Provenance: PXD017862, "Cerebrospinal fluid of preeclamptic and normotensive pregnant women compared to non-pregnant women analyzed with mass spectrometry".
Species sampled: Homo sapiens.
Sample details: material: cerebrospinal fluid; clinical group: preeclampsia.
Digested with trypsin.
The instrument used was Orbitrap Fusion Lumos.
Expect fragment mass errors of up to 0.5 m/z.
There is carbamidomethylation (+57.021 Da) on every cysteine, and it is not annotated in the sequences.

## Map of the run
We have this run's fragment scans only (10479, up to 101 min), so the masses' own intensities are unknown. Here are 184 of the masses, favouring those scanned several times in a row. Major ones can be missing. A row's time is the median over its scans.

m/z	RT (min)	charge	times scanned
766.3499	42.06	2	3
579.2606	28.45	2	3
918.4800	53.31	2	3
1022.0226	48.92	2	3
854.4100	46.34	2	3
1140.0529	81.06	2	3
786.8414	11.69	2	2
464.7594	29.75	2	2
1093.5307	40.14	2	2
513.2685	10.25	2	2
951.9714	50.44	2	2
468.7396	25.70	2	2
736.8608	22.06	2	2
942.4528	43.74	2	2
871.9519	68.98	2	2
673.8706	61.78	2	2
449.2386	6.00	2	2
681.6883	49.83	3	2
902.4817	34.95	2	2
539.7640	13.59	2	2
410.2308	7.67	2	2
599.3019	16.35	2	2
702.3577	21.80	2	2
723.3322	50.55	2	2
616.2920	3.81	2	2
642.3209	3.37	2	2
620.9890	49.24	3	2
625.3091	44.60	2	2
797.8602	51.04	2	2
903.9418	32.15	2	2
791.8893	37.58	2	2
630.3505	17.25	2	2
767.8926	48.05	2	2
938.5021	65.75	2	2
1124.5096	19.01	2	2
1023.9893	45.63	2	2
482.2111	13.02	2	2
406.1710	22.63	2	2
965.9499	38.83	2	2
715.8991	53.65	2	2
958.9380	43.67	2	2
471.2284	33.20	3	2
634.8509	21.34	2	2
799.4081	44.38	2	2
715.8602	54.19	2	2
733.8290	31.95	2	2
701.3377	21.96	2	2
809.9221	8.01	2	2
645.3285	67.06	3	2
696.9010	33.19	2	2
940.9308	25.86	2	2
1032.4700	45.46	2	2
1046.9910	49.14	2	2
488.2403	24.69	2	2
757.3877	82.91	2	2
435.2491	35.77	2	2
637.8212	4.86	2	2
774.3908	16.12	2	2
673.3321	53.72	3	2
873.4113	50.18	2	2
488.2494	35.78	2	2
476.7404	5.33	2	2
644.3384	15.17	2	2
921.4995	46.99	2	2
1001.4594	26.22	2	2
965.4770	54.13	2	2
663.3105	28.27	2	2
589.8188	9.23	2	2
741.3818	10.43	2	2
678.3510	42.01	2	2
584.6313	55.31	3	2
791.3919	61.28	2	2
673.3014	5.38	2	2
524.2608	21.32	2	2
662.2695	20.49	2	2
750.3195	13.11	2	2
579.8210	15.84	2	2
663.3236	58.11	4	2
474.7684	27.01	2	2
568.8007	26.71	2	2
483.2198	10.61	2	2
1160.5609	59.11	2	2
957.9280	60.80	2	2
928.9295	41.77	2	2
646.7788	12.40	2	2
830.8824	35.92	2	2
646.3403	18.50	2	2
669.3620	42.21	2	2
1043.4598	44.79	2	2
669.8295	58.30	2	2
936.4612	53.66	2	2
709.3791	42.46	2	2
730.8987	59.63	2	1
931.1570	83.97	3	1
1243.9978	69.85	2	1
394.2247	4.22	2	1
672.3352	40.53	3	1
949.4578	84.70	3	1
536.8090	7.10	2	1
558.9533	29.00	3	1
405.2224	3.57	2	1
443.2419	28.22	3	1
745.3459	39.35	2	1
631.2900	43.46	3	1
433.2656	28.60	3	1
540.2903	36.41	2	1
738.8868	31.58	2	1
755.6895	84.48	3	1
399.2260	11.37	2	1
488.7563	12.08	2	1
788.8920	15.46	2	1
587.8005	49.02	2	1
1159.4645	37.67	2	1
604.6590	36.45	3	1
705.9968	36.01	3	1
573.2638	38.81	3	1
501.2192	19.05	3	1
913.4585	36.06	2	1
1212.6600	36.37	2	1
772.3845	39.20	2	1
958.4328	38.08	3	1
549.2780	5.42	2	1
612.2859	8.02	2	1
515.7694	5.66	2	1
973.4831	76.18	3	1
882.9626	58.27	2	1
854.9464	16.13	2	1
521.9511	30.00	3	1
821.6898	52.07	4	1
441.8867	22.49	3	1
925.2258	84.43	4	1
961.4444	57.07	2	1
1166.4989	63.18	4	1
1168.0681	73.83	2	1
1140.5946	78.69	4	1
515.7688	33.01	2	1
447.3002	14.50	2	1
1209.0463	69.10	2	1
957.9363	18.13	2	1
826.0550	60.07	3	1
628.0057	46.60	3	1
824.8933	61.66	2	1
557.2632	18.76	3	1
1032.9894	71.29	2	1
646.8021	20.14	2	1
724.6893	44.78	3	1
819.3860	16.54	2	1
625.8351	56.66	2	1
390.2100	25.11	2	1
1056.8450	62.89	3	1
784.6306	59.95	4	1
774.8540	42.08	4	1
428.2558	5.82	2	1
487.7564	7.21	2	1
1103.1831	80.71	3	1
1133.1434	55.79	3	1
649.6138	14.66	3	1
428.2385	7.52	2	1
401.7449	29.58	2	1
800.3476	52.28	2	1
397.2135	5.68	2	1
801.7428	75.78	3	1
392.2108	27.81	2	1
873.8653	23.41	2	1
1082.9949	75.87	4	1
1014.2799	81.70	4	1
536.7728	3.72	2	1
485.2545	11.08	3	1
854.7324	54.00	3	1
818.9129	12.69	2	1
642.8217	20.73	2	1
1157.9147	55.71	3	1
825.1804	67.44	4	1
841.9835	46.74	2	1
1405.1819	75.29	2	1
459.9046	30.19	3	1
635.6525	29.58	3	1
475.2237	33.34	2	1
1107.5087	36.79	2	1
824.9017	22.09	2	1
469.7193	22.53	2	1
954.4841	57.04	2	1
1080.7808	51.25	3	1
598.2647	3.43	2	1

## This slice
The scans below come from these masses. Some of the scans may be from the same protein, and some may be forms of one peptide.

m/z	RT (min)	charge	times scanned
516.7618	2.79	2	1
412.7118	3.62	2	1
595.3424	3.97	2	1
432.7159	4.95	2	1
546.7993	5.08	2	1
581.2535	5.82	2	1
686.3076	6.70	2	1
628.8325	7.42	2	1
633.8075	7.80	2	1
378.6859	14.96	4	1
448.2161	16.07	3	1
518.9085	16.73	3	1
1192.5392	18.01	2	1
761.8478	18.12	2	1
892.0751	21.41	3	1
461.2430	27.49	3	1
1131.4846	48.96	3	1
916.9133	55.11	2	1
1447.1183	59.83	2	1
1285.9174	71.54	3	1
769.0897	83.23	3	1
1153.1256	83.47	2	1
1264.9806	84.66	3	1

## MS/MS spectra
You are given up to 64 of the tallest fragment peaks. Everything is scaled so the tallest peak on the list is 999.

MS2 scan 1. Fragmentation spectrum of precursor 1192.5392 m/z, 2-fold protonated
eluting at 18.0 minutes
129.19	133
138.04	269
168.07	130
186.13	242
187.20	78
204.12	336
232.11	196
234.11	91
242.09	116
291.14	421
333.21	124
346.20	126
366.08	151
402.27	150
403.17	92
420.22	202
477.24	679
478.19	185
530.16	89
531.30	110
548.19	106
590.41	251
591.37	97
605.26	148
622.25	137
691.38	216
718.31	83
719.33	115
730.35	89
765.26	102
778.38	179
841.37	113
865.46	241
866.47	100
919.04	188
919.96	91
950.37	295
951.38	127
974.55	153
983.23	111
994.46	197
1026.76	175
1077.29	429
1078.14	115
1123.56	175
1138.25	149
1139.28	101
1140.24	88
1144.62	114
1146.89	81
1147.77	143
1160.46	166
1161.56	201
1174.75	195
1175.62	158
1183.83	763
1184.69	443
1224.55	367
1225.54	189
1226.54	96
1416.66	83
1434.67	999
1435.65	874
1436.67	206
Peak identities:
* 234.11 = y2 +SK
* 291.14 = y3 +G
* 477.24 = y5 +GE
* 590.41 = y6 +L
* 691.38 = y7 +T
* 778.38 = y8 +S
* 865.46 = y9 +S
* 994.46 = y10 +E
* 1123.56 = y11 +E
* 1224.55 = y12 +T
* 1434.67 = y14 +PI
* 919.04 = y18++
* 1026.76 = y20++ +SQ
* 1077.29 = y21++ +T
* 232.11 = b2 +AC
* 333.21 = b3 +T
* 548.19 = b5 +SQ
* 605.26 = b6 +G
* 765.26 = b7 +C
* 950.37 = b9 +GK
* 1160.46 = b11 +PI
* 129.19 = y1-H2O
* 1416.66 = y14-H2O
* 530.16 = b5-H2O
* 531.30 = b5-NH3
* 204.12 = a2
* 402.27 = y4-H2O or b4-H2O
* 420.22 = y4 or b4
* 983.23 = y19++ or b19++
* 1183.83 = prec-H2O++
* 478.19 = y5 13C
* 591.37 = y6 13C
* 866.47 = y9 13C
* 951.38 = b9 13C
* 1225.54 = y12 13C
* 1435.65 = y14 13C
Sequence: ACTSQGCGKPITEESSTLGEGSK
Confidence: 99%
Protein: Neural cell adhesion molecule L1-like protein (CHL1, O00533)

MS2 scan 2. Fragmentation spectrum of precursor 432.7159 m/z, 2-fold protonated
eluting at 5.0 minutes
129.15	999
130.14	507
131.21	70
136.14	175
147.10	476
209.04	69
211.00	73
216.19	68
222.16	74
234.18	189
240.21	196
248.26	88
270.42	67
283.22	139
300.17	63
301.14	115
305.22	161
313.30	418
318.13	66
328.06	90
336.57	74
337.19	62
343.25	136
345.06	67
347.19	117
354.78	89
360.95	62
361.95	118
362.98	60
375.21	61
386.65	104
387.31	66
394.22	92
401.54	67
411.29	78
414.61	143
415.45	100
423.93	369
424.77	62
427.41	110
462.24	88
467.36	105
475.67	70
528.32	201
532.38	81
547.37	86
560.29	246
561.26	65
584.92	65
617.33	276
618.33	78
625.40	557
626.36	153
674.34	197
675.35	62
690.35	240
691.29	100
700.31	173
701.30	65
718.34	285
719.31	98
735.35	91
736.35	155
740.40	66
Peak identities:
* 147.10 = y1 +K
* 248.26 = y2 +T
* 736.35 = y6
* 617.33 = b5
* 718.34 = b6 +T
* 129.15 = y1-H2O
* 240.21 = b2-NH3
* 700.31 = b6-H2O
* 690.35 = a6
* 423.93 = prec-H2O++
* 618.33 = b5 13C
Sequence: KQDMNTK
Confidence: 50%
Protein: Kelch-like protein 14 (KLHL14, Q9P2G3), if the peptide is right

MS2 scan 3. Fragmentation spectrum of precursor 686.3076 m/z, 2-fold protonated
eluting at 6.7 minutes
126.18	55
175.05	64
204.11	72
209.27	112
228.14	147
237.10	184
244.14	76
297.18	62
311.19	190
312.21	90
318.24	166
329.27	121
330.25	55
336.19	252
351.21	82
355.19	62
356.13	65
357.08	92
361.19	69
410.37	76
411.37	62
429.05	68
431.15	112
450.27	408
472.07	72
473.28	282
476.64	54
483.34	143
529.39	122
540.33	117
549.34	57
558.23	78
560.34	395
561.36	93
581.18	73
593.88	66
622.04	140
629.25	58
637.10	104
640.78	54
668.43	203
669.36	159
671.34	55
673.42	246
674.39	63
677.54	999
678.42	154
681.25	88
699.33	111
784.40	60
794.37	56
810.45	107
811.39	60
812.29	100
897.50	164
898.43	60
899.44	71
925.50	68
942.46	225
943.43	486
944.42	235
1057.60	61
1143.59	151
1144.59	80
Peak identities:
* 175.05 = y1 +R
* 473.28 = y4 +PNS
* 560.34 = y5 +S
* 673.42 = y6 +L
* 810.45 = y7 +H
* 897.50 = y8 +S
* 1057.60 = y9 +C
* 529.39 = y9++
* 622.04 = y12++ +GGA
* 699.33 = b7
* 812.29 = b8 +L
* 899.44 = b9 +S
* 450.27 = b9++
* 297.18 = b4-H2O
* 681.25 = b7-H2O
* 794.37 = b8-H2O
* 671.34 = a7
* 784.40 = a8
* 677.54 = prec-H2O++
* 561.36 = y5 13C
* 674.39 = y6 13C
* 811.39 = y7 13C
* 898.43 = y8 13C
Sequence: EGGACSHLSPNSR
Confidence: 99%
Protein: Semaphorin-6A (SEMA6A, Q9H2E6)

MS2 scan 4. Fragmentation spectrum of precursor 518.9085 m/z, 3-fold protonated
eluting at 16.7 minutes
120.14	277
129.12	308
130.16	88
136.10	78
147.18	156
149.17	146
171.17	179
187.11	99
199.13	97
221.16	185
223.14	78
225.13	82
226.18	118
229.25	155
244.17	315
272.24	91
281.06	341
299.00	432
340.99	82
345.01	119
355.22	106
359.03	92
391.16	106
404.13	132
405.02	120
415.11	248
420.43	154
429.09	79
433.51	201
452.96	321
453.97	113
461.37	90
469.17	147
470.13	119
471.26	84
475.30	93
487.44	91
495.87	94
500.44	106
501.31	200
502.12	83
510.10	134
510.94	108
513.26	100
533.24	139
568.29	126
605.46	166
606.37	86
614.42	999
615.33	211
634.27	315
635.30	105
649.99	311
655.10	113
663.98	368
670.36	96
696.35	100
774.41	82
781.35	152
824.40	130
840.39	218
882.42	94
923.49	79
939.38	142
Peak identities:
* 147.18 = y1 +K
* 244.17 = y2 +P
* 533.24 = y4 +CE
* 634.27 = y5 +T
* 781.35 = y6 +F
* 391.16 = y6++
* 882.42 = y7 +T
* 774.41 = b7
* 461.37 = b8++ +F
* 129.12 = y1-H2O
* 226.18 = y2-H2O
* 469.17 = b4-H2O
* 568.29 = b5-H2O
* 355.22 = y3-H2O or b3-NH3
* 120.14 = immonium F
* 635.30 = y5 13C
Sequence: ENKDVSTFTCEPK
Confidence: 99%
Protein: Pregnancy-specific beta-1-glycoprotein 7 (PSG7, Q13046)

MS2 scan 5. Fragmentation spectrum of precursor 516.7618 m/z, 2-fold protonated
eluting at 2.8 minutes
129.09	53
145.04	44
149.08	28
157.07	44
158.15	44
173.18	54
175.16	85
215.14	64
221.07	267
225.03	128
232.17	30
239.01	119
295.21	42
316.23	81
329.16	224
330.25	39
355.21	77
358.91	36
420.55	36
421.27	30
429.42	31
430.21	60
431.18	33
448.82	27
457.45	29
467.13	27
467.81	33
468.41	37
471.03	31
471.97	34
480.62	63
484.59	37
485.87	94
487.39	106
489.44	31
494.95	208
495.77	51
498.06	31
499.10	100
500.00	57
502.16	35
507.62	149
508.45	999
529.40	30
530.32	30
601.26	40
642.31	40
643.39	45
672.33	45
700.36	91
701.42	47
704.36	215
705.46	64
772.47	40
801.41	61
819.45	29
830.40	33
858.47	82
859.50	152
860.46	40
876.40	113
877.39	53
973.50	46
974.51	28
Peak identities:
* 175.16 = y1 +R
* 232.17 = y2 +G
* 489.44 = y5 +GVT
* 704.36 = y8 +GTG
* 819.45 = y9 +D
* 876.40 = y10 +G
* 329.16 = b3 +RGD
* 487.39 = b5 +GT
* 601.26 = b7 +GG
* 700.36 = b8 +V
* 858.47 = b10 +TG
* 215.14 = y2-NH3
* 316.23 = y3-NH3
* 859.50 = y10-NH3
* 129.09 = a1
* 672.33 = a8
* 830.40 = a10
* 507.62 = prec-H2O++
* 701.42 = b8 13C
* 705.46 = y8 13C
* 860.46 = y10-NH3 13C
* 877.39 = y10 13C
Sequence: RGDGTGGVTGR
Confidence: 99%
Protein: Pregnancy-specific beta-1-glycoprotein 7 (PSG7, Q13046)

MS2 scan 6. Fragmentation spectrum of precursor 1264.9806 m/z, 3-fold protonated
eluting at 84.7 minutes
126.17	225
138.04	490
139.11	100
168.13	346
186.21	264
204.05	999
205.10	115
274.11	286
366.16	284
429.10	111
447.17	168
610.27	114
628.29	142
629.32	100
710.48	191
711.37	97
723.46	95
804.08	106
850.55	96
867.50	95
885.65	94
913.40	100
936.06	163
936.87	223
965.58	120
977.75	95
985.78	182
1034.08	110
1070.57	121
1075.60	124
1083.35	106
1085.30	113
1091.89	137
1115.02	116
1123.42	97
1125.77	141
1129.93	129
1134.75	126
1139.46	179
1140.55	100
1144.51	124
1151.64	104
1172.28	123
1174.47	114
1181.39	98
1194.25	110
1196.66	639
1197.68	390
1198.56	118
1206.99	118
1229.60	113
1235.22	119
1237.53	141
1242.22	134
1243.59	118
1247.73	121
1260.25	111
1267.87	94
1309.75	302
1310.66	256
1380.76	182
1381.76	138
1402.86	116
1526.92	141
Peak identities:
* 710.48 = y5
* 1196.66 = y10
* 1309.75 = y11 +L
* 1380.76 = y12 +A
* 1526.92 = y27++
* 628.29 = b5
* 936.06 = b16++
* 985.78 = b17++ +V
* 1034.08 = b18++ +P
* 885.65 = b24+++
* 447.17 = b4-H2O
* 610.27 = b5-H2O
* 723.46 = b6-H2O
* 1206.99 = b32+++ or b21++
* 711.37 = y5 13C
* 1197.68 = y10 13C
* 1310.66 = y11 13C
* 1381.76 = y12 13C
Sequence: YSLTYIYTGLSKHVEDVPAFQALGSLNDLQFFR
Confidence: 90%
Protein: Zinc-alpha-2-glycoprotein (AZGP1, P25311)

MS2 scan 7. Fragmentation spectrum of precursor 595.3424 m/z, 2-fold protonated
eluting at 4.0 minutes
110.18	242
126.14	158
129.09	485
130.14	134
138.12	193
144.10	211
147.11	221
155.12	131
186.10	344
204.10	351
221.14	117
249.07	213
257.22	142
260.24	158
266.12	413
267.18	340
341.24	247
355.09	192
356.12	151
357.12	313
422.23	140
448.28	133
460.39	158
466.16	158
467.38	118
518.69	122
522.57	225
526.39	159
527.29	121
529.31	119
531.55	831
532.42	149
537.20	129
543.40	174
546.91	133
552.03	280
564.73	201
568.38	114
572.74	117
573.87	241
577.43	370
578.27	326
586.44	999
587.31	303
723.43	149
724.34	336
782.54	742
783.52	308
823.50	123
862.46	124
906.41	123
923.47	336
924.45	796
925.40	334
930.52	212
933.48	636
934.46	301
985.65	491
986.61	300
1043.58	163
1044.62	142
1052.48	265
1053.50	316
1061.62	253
Peak identities:
* 147.11 = y1 +K
* 260.24 = y2 +L
* 460.39 = y4 +TV
* 862.46 = y8
* 933.48 = y9 +A
* 1061.62 = y10 +K
* 531.55 = y10++
* 257.22 = b2 +KK
* 930.52 = b9
* 1043.58 = b10 +L
* 129.09 = y1-H2O
* 341.24 = y3-H2O
* 586.44 = prec-H2O++
* 934.46 = y9 13C
Sequence: KKAETGDTVLK
Confidence: 99%
Protein: Vascular cell adhesion protein 1 (VCAM1, P19320)

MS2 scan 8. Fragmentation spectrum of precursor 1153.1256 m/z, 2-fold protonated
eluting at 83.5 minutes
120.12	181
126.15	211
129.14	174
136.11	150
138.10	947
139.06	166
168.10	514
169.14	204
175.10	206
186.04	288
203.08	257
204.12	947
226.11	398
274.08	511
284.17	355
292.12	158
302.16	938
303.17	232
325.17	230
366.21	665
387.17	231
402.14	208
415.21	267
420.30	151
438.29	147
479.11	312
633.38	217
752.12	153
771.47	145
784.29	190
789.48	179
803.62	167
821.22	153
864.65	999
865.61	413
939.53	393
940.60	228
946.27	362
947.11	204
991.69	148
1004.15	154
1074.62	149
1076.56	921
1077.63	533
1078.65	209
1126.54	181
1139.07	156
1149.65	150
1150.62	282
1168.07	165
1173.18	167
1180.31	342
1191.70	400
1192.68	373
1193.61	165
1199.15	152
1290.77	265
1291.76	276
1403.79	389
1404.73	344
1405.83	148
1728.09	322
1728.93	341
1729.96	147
Peak identities:
* 939.53 = y7
* 1076.56 = y8 +H
* 1191.70 = y9 +D
* 1290.77 = y10 +V
* 1403.79 = y11 +I
* 752.12 = y12++ +V
* 1728.09 = y14 +PQ
* 864.65 = y14++
* 946.27 = y15++ +Y
* 203.08 = b2 +MA
* 302.16 = b3 +V
* 415.21 = b4 +L
* 803.62 = b7 +YPQ
* 186.04 = b2-NH3
* 284.17 = b3-H2O
* 274.08 = a3
* 387.17 = a4
* 175.10 = y1 or a2
* 120.12 = immonium F
* 136.11 = immonium Y
* 940.60 = y7 13C
* 1077.63 = y8 13C
* 1192.68 = y9 13C
* 1404.73 = y11 13C
* 1728.93 = y14 13C
Sequence: MAVLYPQVIVDHPFFFLIR
Confidence: 90%
Protein: Neuroserpin (SERPINI1, Q99574)

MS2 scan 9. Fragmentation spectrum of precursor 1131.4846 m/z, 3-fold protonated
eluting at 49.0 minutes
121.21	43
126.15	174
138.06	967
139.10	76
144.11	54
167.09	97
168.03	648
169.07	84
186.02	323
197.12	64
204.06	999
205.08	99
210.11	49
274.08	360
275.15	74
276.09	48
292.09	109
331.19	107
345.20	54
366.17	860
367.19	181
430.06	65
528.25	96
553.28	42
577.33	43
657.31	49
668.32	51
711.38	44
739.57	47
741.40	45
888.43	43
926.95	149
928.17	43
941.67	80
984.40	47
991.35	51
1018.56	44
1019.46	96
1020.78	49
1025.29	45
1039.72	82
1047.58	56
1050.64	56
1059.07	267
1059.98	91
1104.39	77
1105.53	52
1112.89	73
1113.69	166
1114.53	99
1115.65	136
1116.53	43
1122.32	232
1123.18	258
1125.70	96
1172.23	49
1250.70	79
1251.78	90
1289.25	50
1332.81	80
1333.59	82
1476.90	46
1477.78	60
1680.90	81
Peak identities:
* 528.25 = y9++
* 1059.07 = y18++
* 1115.65 = y19++ +L
* 1172.23 = y20++ +I
* 1289.25 = y22++ +SF
* 1332.81 = y23++ +S
* 167.09 = b3++ +CDG
* 430.06 = b4 +P
* 345.20 = y3-H2O
* 711.38 = b7-H2O
* 1125.70 = prec-H2O+++
Sequence: CDGPLSVSSFILPHRPDNEESCNSSEDESK
Confidence: 90%
Protein: Autotaxin (ENPP2, Q13822)

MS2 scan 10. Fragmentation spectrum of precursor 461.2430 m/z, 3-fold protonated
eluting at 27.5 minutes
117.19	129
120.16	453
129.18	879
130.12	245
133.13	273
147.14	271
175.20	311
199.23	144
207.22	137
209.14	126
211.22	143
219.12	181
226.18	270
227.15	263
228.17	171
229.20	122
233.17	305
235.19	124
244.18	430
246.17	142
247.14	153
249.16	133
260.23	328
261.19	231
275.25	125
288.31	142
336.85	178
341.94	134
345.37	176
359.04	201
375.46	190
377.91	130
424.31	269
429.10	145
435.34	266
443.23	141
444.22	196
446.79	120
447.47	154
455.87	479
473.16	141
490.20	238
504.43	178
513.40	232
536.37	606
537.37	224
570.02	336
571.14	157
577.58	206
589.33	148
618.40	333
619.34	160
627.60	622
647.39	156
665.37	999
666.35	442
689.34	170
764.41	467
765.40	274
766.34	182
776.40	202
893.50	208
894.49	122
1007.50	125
Peak identities:
* 175.20 = y1 +R
* 288.31 = y2 +L
* 435.34 = y3 +F
* 536.37 = y4 +T
* 665.37 = y5 +E
* 764.41 = y6 +V
* 446.79 = y7++ +K
* 504.43 = y8++ +D
* 570.02 = y9++ +M
* 627.60 = y10++ +D
* 244.18 = b2 +KD
* 490.20 = b4 +MD
* 618.40 = b5 +K
* 226.18 = b2-H2O
* 120.16 = immonium F
* 537.37 = y4 13C
* 619.34 = b5 13C
* 666.35 = y5 13C
* 765.40 = y6 13C
Sequence: KDMDKVETFLR
Confidence: 99%
Protein: Chorionic somatomammotropin hormone 1 (CSH1, P0DML2) (or a close relative)

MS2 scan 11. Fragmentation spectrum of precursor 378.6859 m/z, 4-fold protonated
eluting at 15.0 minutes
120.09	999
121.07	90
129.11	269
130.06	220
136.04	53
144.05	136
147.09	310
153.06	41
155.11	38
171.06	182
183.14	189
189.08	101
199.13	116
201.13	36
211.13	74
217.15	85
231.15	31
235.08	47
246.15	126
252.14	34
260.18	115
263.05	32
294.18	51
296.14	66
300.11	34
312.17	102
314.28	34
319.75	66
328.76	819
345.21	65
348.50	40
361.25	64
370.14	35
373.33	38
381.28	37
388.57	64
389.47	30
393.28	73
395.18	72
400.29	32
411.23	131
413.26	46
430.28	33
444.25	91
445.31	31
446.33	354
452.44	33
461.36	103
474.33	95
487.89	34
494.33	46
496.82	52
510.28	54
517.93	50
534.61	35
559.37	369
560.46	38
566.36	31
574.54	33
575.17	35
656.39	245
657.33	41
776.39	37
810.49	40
Peak identities:
* 147.09 = y1 +K
* 260.18 = y2 +L
* 373.33 = y3 +L
* 444.25 = y4 +A
* 559.37 = y5 +D
* 810.49 = y7 +NH
* 474.33 = y8++ +H
* 517.93 = y9++ +S
* 263.05 = b2 +FD
* 129.11 = y1-H2O
* 235.08 = a2
* 120.09 = immonium F
* 445.31 = y4 13C
* 560.46 = y5 13C
Sequence: FDTNSHNHDALLK
Confidence: 99%
Protein: Chorionic somatomammotropin hormone 1 (CSH1, P0DML2) (or a close relative)

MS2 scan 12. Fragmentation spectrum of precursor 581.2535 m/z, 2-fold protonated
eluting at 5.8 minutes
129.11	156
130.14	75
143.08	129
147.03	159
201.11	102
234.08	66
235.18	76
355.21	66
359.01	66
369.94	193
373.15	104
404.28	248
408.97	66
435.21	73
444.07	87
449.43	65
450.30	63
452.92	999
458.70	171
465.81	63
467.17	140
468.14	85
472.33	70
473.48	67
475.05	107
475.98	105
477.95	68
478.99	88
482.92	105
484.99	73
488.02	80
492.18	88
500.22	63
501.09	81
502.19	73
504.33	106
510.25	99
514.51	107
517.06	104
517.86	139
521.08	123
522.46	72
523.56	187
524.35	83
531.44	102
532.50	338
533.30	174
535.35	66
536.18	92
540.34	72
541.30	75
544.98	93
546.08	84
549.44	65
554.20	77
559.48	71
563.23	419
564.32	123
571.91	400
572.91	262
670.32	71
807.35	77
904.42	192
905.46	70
Peak identities: none made
Sequence: unidentified

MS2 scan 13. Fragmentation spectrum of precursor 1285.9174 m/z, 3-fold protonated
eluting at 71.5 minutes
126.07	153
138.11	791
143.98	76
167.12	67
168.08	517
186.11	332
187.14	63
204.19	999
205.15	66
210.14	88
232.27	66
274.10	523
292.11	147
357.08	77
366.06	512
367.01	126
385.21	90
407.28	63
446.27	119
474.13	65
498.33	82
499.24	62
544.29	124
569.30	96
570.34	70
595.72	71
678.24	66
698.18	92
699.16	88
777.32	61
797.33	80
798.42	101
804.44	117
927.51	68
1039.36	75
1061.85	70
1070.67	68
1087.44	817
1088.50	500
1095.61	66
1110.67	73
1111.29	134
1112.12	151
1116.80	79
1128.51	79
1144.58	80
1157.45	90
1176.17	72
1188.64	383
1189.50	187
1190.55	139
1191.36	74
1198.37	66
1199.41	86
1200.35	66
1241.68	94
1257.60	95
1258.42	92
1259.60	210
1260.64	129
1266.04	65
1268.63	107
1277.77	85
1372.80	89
Peak identities:
* 232.27 = y2 +GR
* 446.27 = y4 +TL
* 804.44 = y8
* 1087.44 = y11 +PGE
* 1188.64 = y12 +T
* 1259.60 = y13 +A
* 1372.80 = y14 +L
* 1157.45 = b22++
* 1241.68 = y13-H2O
* 544.29 = y5-NH3 or y11++
* 1088.50 = y11 13C
* 1189.50 = y12 13C
* 1260.64 = y13 13C
Sequence: LEEGTYSCLATNELGSAESSVDVALATPGEGGEDTLGR
Confidence: 60%
Protein: Immunoglobulin superfamily containing leucine-rich repeat protein (ISLR, O14498), if the peptide is right

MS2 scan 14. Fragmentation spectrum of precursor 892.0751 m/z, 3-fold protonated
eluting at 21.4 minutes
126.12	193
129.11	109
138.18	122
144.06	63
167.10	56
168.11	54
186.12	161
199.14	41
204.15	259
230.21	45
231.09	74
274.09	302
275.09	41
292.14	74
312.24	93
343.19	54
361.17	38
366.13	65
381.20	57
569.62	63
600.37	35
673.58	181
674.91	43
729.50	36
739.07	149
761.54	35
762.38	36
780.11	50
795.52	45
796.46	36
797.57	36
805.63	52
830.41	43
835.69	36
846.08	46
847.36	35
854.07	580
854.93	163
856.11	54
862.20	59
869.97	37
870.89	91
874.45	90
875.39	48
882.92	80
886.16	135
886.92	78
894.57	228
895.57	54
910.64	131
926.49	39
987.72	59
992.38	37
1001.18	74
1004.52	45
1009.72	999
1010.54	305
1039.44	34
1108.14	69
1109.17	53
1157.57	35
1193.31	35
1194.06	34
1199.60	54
Peak identities:
* 381.20 = y3 +PHK
* 926.49 = y7
* 1039.44 = y8 +I
* 1199.60 = y9 +C
* 1108.14 = y18++
* 1157.57 = y19++ +V
* 1193.31 = y20++ +A
* 361.17 = b3 +ECA
* 1004.52 = b9
* 129.11 = y1-H2O
* 343.19 = b3-H2O
* 673.58 = b12-NH3++
* 886.16 = prec-H2O+++
Sequence: ECAVTEKGEPTCLCIEQCKPHK
Confidence: 90%
Protein: Follistatin-related protein 1 (FSTL1, Q12841)

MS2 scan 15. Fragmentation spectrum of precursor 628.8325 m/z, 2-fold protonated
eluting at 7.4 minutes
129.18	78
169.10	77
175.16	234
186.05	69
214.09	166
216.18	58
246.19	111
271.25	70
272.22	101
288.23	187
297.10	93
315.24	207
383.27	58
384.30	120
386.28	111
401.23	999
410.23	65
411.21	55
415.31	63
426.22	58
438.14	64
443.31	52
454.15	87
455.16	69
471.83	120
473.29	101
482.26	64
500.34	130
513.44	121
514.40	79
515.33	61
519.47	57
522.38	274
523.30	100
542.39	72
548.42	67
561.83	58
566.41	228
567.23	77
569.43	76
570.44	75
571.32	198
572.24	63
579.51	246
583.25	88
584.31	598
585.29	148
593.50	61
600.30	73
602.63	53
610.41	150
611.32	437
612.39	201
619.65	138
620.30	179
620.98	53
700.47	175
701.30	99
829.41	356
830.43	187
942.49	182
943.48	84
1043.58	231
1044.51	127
Peak identities:
* 175.16 = y1 +R
* 272.22 = y2 +P
* 386.28 = y4 +GG
* 571.32 = y6 +GK
* 700.47 = y7 +E
* 829.41 = y8 +E
* 415.31 = y8++
* 942.49 = y9 +L
* 471.83 = y9++
* 1043.58 = y10 +T
* 522.38 = y10++
* 579.51 = y11++ +N
* 214.09 = b2 +VN
* 315.24 = b3 +T
* 513.44 = y10-H2O++
* 297.10 = b3-H2O
* 410.23 = b4-H2O
* 186.05 = a2
* 619.65 = prec-H2O++
* 572.24 = y6 13C
* 701.30 = y7 13C
* 830.43 = y8 13C
* 943.48 = y9 13C
* 1044.51 = y10 13C
Sequence: VNTLEEGKGGPR
Confidence: 99%
Protein: Neuronal pentraxin-1 (NPTX1, Q15818)

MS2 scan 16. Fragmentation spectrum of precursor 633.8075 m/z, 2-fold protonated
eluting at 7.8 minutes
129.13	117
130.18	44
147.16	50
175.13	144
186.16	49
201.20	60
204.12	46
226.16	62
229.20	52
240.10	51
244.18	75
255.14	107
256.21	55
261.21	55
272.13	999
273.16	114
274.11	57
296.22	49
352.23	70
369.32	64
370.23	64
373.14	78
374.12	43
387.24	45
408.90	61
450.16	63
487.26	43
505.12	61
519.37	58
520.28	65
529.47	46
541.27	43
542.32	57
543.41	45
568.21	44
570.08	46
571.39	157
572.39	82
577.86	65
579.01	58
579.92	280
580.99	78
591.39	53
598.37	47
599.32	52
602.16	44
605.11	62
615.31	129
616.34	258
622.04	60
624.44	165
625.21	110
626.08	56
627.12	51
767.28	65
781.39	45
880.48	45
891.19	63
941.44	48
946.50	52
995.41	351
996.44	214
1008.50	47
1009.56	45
Peak identities:
* 175.13 = y1 +R
* 387.24 = y3 +DP
* 229.20 = b2 +VE
* 781.39 = b7
* 880.48 = b8 +V
* 995.41 = b9 +D
* 255.14 = y2-NH3
* 201.20 = a2
* 616.34 = a6
* 272.13 = y2 or a3
* 624.44 = prec-H2O++
* 996.44 = b9 13C
Sequence: VEAENTHVDPR
Confidence: 99%
Protein: Cadherin-10 (CDH10, Q9Y6N8)

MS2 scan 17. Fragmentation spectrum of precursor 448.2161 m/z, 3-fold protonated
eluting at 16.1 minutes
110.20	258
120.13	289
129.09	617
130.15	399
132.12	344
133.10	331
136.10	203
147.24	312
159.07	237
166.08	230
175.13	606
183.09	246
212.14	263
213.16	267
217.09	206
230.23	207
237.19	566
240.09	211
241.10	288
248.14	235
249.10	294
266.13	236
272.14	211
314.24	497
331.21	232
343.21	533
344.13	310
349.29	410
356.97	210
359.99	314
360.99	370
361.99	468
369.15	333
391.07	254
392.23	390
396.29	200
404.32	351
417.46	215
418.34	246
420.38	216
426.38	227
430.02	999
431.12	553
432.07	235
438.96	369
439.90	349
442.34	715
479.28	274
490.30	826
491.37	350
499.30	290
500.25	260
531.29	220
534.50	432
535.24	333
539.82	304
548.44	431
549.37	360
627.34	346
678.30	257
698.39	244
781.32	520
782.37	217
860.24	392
Peak identities:
* 175.13 = y1 +R
* 272.14 = y2 +P
* 343.21 = y3 +A
* 490.30 = y4 +F
* 627.34 = y5 +H
* 698.39 = y6 +A
* 430.02 = y7++ +C
* 479.28 = y8++ +V
* 240.09 = b2-H2O
* 241.10 = b2-NH3
* 418.34 = b7-H2O++
* 230.23 = a2
* 314.24 = y5++ or b5-H2O++
* 442.34 = prec-H2O+++
* 110.20 = immonium H
* 120.13 = immonium F
* 491.37 = y4 13C
Sequence: QEQVCAHFAPR
Confidence: 99%
Protein: Adhesion G protein-coupled receptor B2 (ADGRB2, O60241)

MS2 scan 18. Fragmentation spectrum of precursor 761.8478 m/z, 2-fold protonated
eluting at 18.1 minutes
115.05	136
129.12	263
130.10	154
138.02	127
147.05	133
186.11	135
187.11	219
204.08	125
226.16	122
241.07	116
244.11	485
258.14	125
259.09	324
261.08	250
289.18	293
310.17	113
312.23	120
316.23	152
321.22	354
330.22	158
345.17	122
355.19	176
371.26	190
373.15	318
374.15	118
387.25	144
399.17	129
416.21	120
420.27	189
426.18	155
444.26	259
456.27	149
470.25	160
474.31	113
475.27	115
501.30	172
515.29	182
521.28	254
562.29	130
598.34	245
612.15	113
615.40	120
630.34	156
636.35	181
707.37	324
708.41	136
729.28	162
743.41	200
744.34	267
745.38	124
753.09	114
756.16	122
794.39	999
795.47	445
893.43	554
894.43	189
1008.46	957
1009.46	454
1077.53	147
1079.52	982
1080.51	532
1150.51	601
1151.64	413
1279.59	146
Peak identities:
* 147.05 = y1 +K
* 244.11 = y2 +P
* 444.26 = y4 +IS
* 501.30 = y5 +G
* 615.40 = y7 +GG
* 1150.51 = y13
* 373.15 = b3 +ERS
* 707.37 = b6 +SSC
* 1079.52 = b12
* 1279.59 = b14 +IS
* 129.12 = y1-H2O
* 226.16 = y2-H2O
* 598.34 = y7-NH3
* 355.19 = b3-H2O
* 258.14 = a2
* 345.17 = a3
* 426.18 = b8++ or y4-H2O
* 753.09 = prec-H2O++
* 708.41 = b6 13C
* 1080.51 = b12 13C
* 1151.64 = y13 13C
Sequence: ERSSSCGSGGGGISPK
Confidence: 98%
Protein: E3 ubiquitin-protein ligase CHFR (CHFR, Q96EP1)

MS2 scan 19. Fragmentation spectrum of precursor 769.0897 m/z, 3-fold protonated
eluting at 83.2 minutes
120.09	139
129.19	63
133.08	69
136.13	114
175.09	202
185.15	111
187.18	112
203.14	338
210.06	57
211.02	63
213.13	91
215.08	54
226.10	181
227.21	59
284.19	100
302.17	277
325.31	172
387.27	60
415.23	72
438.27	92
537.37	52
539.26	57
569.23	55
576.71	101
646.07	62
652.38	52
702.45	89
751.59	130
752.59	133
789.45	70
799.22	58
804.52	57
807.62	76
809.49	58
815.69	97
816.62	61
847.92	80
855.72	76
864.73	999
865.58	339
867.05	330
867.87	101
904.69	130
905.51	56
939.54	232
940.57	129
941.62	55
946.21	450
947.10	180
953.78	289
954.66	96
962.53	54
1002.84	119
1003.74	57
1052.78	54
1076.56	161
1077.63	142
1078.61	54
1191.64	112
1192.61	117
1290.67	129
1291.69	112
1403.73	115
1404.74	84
The same neutral mass as scan 8, in a different charge state and at about the same time. Shared peaks include scan 8's b4, y7, y8, y9, y10, y11, y14++ and y15++.
Peak identities:
* 175.09 = y1 +R
* 939.54 = y7
* 1076.56 = y8 +H
* 1191.64 = y9 +D
* 1290.67 = y10 +V
* 646.07 = y10++
* 1403.73 = y11 +I
* 702.45 = y11++
* 864.73 = y14++ +PQV
* 576.71 = y14+++
* 946.21 = y15++ +Y
* 1002.84 = y16++ +L
* 203.14 = b2 +MA
* 302.17 = b3 +V
* 415.23 = b4 +L
* 185.15 = b2-H2O
* 284.19 = b3-H2O
* 387.27 = a4
* 120.09 = immonium F
* 136.13 = immonium Y
* 940.57 = y7 13C
* 1291.69 = y10 13C
* 1404.74 = y11 13C
Sequence: MAVLYPQVIVDHPFFFLIR
Confidence: 99%
Protein: Neuroserpin (SERPINI1, Q99574)

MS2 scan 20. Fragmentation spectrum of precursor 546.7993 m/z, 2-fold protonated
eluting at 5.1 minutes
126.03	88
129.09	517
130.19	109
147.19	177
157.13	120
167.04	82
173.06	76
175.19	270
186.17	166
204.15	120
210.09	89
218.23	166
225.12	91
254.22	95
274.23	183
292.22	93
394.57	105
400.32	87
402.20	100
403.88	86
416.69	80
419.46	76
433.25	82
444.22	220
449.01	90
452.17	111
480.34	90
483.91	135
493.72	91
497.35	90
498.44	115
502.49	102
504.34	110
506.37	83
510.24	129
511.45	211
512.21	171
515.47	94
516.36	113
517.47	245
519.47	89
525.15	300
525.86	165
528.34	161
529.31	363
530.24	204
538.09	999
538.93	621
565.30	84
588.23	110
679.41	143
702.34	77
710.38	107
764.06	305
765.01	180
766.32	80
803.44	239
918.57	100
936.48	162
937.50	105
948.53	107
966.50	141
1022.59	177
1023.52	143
Peak identities:
* 175.19 = y1 +R
* 710.38 = y8
* 936.48 = y10 +PE
* 254.22 = b2 +RP
* 511.45 = b5 +EGA
* 679.41 = b7 +PA
* 918.57 = b10 +PAA
* 157.13 = y1-H2O
* 129.09 = a1
* 538.09 = prec-H2O++
* 937.50 = y10 13C
Sequence: RPEGAPAPAAR
Confidence: 99%
Protein: Glycoprotein endo-alpha-1,2-mannosidase-like protein (MANEAL, Q5VSG8)

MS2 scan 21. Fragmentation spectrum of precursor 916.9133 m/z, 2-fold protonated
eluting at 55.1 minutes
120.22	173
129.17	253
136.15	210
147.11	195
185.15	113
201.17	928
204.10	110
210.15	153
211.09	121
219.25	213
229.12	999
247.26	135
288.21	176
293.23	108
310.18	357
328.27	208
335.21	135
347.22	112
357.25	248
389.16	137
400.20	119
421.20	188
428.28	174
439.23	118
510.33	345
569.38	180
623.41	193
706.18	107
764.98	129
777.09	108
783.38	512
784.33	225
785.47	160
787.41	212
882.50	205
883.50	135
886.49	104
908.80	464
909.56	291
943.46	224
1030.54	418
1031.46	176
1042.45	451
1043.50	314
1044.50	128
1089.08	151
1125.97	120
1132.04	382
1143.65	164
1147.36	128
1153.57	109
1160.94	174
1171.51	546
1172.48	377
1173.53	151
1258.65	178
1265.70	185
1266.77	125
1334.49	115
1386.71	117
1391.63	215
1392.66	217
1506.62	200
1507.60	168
Peak identities:
* 147.11 = y1 +K
* 310.18 = y2 +Y
* 439.23 = y3 +E
* 510.33 = y4 +A
* 623.41 = y5 +L
* 783.38 = y6 +C
* 882.50 = y7 +V
* 1042.45 = y8 +C
* 1171.51 = y9 +E
* 1334.49 = y10 +Y
* 1391.63 = y11 +G
* 229.12 = b2 +DL
* 328.27 = b3 +V
* 129.17 = y1-H2O
* 293.23 = y2-NH3
* 421.20 = y3-H2O
* 1506.62 = b13-NH3
* 201.17 = a2
* 908.80 = prec-NH3++
* 136.15 = immonium Y
* 784.33 = y6 13C
* 883.50 = y7 13C
* 1043.50 = y8 13C
* 1172.48 = y9 13C
* 1392.66 = y11 13C
* 1507.60 = b13-NH3 13C
Sequence: DLVNGYECVCLAEYK
Confidence: 99%
Protein: Delta and Notch-like epidermal growth factor-related receptor (DNER, Q8NFT8)

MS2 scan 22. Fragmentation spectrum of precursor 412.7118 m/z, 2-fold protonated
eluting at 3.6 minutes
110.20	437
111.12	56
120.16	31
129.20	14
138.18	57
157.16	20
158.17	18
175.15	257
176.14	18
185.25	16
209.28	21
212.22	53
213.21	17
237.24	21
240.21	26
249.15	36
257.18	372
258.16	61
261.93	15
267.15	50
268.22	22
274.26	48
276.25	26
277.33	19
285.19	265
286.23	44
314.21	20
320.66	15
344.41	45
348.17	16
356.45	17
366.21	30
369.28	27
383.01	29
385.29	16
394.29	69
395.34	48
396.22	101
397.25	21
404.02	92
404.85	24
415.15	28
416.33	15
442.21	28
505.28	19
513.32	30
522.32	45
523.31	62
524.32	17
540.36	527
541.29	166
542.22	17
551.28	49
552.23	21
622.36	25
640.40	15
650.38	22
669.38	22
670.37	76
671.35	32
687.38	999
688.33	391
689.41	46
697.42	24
Peak identities:
* 175.15 = y1 +R
* 551.28 = y5
* 274.26 = b2 +LC
* 442.21 = b4 +PA
* 513.32 = b5 +A
* 650.38 = b6 +H
* 366.21 = y3-NH3
* 404.02 = prec-H2O++
* 110.20 = immonium H
* 552.23 = y5 13C
Sequence: LCPAAHR
Confidence: 90%
Protein: Isoform 5 of ATP-binding cassette sub-family A member 10 (ABCA10, Q8WWZ4-5)

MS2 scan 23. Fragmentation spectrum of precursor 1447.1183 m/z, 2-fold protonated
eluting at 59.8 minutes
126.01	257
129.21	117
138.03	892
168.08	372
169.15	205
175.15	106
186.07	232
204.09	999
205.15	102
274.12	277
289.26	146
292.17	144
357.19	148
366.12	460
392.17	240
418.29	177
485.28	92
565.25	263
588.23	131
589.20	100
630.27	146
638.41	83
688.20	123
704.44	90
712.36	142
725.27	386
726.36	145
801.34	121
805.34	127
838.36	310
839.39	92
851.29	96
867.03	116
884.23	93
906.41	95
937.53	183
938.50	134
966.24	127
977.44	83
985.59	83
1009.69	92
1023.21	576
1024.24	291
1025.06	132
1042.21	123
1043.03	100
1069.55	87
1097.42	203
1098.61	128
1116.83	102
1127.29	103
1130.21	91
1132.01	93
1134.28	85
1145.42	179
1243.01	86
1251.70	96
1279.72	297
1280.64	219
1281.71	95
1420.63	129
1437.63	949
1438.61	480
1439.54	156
Peak identities:
* 175.15 = y1 +R
* 289.26 = y2 +N
* 418.29 = y3 +E
* 565.25 = y4 +F
* 725.27 = y5 +C
* 838.36 = y6 +L
* 937.53 = y7 +V
* 1097.42 = y8 +C
* 1437.63 = y11 +PNE
* 851.29 = y13++ +TY
* 1251.70 = y21++
* 392.17 = b3 +IYD
* 588.23 = b5 +PV
* 805.34 = b7 +CG
* 906.41 = b8 +T
* 1420.63 = y11-NH3
* 726.36 = y5 13C
* 839.39 = y6 13C
* 938.50 = y7 13C
* 1098.61 = y8 13C
Sequence: IYDPVCGTDGNTYPNECVLCFENR
Confidence: 99%
Protein: Serine protease inhibitor Kazal-type 1 (SPINK1, P00995)

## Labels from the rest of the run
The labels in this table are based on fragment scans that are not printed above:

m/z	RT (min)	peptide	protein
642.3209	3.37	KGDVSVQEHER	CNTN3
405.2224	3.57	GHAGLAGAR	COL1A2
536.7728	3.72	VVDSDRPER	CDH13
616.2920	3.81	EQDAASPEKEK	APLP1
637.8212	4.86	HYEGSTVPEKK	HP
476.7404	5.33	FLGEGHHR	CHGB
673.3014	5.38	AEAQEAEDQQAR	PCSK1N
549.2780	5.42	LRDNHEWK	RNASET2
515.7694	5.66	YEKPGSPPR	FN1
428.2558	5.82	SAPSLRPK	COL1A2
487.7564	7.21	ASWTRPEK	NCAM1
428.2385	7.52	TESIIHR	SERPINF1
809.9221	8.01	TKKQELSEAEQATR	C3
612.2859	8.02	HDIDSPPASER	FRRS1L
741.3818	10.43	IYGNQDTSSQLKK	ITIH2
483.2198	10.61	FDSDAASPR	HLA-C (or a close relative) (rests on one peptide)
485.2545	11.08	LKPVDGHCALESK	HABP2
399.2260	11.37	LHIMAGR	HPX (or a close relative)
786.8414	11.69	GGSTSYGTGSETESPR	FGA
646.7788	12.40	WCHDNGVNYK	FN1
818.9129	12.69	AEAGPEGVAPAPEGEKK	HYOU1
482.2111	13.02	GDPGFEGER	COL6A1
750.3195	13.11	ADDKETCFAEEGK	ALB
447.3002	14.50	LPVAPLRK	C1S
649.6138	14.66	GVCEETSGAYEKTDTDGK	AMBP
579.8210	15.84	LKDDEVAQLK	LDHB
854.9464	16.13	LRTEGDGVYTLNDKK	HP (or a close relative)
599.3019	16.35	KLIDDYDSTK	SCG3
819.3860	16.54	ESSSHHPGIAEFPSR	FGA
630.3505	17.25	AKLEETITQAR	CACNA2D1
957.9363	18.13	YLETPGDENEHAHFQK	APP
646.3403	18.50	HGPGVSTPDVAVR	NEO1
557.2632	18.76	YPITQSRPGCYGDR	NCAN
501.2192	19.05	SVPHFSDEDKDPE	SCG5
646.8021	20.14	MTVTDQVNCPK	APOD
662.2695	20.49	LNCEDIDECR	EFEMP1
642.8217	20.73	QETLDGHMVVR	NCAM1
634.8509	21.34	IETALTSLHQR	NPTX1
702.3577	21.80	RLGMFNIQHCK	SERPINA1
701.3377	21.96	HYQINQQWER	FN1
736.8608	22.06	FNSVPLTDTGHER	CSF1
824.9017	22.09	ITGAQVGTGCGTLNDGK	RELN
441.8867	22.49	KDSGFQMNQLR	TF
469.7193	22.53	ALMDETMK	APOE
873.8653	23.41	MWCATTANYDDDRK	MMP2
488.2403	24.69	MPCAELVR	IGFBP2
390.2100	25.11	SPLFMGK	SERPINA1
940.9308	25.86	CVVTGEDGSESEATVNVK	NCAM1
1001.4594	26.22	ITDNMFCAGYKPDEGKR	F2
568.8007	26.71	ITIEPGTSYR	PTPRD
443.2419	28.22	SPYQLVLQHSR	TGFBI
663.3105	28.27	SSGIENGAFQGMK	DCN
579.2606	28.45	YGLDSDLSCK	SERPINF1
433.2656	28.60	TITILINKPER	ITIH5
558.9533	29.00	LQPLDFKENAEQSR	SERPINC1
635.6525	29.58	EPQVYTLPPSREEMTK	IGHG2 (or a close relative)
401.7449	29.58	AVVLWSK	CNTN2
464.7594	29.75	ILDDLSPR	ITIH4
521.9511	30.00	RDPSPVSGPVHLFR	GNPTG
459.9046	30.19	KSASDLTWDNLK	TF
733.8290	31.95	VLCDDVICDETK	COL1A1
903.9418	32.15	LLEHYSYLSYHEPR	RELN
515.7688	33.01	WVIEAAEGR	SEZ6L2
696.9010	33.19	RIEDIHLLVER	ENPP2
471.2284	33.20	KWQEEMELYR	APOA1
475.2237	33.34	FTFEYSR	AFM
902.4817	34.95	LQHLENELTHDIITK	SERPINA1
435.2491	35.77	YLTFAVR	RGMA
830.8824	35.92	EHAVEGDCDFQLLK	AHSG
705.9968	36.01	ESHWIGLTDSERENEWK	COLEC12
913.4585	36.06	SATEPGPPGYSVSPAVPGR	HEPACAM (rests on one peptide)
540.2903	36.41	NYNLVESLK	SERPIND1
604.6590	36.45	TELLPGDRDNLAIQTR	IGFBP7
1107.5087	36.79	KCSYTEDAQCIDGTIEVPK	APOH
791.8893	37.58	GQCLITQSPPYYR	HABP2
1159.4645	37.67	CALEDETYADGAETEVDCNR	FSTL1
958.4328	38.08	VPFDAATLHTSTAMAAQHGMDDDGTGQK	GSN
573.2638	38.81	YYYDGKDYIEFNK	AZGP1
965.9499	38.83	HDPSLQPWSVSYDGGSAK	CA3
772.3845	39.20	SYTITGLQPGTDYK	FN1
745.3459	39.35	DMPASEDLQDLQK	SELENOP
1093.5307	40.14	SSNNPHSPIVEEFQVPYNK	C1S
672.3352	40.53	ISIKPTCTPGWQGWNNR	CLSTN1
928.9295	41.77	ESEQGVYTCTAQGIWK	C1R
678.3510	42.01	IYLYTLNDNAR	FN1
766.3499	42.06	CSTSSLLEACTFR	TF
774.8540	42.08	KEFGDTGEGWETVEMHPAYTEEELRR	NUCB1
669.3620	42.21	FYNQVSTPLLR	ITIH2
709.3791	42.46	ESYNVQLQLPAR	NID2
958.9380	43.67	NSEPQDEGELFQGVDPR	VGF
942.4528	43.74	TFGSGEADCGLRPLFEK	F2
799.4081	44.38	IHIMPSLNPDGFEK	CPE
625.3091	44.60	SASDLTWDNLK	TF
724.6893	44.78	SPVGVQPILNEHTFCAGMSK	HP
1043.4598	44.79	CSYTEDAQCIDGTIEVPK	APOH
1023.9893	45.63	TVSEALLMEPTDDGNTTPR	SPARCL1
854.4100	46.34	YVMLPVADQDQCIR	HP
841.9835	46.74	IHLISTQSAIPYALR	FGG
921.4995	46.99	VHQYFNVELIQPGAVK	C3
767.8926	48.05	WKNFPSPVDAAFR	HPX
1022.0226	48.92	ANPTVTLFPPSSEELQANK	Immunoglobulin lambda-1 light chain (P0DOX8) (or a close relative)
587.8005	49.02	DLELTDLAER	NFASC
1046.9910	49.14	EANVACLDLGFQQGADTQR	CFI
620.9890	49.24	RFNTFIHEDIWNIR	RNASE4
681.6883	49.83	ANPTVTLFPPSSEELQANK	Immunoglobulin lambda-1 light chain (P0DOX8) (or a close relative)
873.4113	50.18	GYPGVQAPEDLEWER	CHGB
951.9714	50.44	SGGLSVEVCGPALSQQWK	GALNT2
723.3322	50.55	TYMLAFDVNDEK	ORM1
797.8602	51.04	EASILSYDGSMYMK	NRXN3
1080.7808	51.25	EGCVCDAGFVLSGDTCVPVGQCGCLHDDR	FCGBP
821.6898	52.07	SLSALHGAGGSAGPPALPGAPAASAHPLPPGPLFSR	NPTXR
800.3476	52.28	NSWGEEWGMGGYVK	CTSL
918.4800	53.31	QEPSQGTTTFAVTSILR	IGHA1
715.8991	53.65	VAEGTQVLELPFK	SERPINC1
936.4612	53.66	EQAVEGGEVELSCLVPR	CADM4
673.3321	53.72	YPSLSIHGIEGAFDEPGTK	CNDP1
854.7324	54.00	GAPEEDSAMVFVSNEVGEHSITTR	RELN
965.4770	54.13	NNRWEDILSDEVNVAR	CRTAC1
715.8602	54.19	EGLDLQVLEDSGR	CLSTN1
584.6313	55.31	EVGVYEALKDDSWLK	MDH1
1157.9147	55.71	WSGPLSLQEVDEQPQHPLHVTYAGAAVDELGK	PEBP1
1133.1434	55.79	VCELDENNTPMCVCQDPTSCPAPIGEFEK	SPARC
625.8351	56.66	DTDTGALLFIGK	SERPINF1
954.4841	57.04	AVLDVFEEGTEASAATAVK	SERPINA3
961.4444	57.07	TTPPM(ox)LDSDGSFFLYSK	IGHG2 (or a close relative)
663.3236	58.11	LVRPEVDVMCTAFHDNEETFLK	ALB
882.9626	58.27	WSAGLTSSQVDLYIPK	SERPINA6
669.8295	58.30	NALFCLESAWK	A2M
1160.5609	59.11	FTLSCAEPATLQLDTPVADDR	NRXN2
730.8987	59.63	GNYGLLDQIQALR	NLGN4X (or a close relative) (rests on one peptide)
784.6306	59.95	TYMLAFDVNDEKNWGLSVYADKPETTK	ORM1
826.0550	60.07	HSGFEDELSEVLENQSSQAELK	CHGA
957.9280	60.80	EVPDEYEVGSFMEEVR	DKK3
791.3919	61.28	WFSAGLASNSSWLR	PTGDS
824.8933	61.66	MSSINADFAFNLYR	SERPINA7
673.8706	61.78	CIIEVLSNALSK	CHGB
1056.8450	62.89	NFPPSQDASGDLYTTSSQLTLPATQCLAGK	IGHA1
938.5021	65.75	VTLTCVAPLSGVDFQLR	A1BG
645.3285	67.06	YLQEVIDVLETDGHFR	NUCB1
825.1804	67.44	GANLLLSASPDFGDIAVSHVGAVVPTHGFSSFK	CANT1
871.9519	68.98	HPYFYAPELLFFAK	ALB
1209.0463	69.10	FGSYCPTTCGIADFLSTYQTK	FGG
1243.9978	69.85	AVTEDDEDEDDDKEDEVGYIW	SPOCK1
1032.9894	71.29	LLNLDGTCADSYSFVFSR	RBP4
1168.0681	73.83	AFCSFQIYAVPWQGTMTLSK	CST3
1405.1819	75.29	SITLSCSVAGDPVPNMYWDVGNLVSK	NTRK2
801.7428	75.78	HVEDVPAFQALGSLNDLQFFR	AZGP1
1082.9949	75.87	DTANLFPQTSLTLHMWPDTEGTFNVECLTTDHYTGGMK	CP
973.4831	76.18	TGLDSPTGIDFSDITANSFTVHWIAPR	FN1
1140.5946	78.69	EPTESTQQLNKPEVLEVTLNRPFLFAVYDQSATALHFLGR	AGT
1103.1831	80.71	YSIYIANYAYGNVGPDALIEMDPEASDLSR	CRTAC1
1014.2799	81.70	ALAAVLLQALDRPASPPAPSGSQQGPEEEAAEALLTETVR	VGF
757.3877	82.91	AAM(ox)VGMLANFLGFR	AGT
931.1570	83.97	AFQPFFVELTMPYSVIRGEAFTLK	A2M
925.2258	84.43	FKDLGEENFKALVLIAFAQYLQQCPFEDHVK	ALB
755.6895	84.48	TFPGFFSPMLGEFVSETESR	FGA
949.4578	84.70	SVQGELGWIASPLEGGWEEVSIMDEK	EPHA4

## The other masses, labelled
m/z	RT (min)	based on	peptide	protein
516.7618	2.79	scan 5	RGDGTGGVTGR	PSG7
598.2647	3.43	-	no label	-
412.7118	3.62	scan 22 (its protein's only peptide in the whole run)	LCPAAHR	ABCA10 (rests on one peptide)
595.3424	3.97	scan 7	KKAETGDTVLK	VCAM1
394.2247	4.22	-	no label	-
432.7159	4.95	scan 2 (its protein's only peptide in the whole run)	KQDMNTK (uncertain)	KLHL14, if the peptide is right (rests on one peptide)
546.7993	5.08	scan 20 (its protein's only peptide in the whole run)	RPEGAPAPAAR	MANEAL (rests on one peptide)
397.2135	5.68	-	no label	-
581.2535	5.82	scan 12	no label	-
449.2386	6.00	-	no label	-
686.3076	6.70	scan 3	EGGACSHLSPNSR	SEMA6A
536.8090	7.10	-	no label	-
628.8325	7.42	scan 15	VNTLEEGKGGPR	NPTX1
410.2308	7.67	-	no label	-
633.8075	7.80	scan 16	VEAENTHVDPR	CDH10
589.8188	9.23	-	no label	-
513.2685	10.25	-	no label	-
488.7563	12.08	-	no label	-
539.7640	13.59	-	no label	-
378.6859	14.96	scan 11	FDTNSHNHDALLK	CSH1 (or a close relative)
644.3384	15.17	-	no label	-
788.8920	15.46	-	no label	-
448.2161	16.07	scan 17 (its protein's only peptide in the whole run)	QEQVCAHFAPR	ADGRB2 (rests on one peptide)
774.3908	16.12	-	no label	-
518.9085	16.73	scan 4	ENKDVSTFTCEPK	PSG7
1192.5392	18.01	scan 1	ACTSQGCGKPITEESSTLGEGSK	CHL1
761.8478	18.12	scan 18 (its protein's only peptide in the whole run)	ERSSSCGSGGGGISPK	CHFR (rests on one peptide)
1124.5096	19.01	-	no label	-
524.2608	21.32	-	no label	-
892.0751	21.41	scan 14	ECAVTEKGEPTCLCIEQCKPHK	FSTL1
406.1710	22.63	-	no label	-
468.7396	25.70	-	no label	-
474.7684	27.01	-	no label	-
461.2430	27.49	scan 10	KDMDKVETFLR	CSH1 (or a close relative)
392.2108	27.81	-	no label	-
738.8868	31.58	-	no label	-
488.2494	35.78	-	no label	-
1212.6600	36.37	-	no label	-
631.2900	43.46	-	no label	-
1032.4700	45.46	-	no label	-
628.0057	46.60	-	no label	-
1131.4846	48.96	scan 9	CDGPLSVSSFILPHRPDNEESCNSSEDESK	ENPP2
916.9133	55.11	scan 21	DLVNGYECVCLAEYK	DNER
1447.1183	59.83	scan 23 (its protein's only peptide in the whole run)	IYDPVCGTDGNTYPNECVLCFENR	SPINK1 (rests on one peptide)
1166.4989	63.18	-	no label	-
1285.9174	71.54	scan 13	LEEGTYSCLATNELGSAESSVDVALATPGEGGEDTLGR (uncertain)	ISLR, if the peptide is right
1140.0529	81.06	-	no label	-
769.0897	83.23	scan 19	MAVLYPQVIVDHPFFFLIR	SERPINI1
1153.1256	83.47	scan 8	MAVLYPQVIVDHPFFFLIR	SERPINI1
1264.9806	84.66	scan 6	YSLTYIYTGLSKHVEDVPAFQALGSLNDLQFFR	AZGP1

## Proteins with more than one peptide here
- Scans 4 and 5: 2 peptides of Pregnancy-specific beta-1-glycoprotein 7 (PSG7, Q13046). These scans cover residues 127-137 and 253-265 of its 419 residues.
- Scans 10 and 11: 2 peptides of Chorionic somatomammotropin hormone 1 (CSH1, P0DML2). These scans cover residues 172-184 and 194-204 of its 217 residues. Each could also come from a close relative.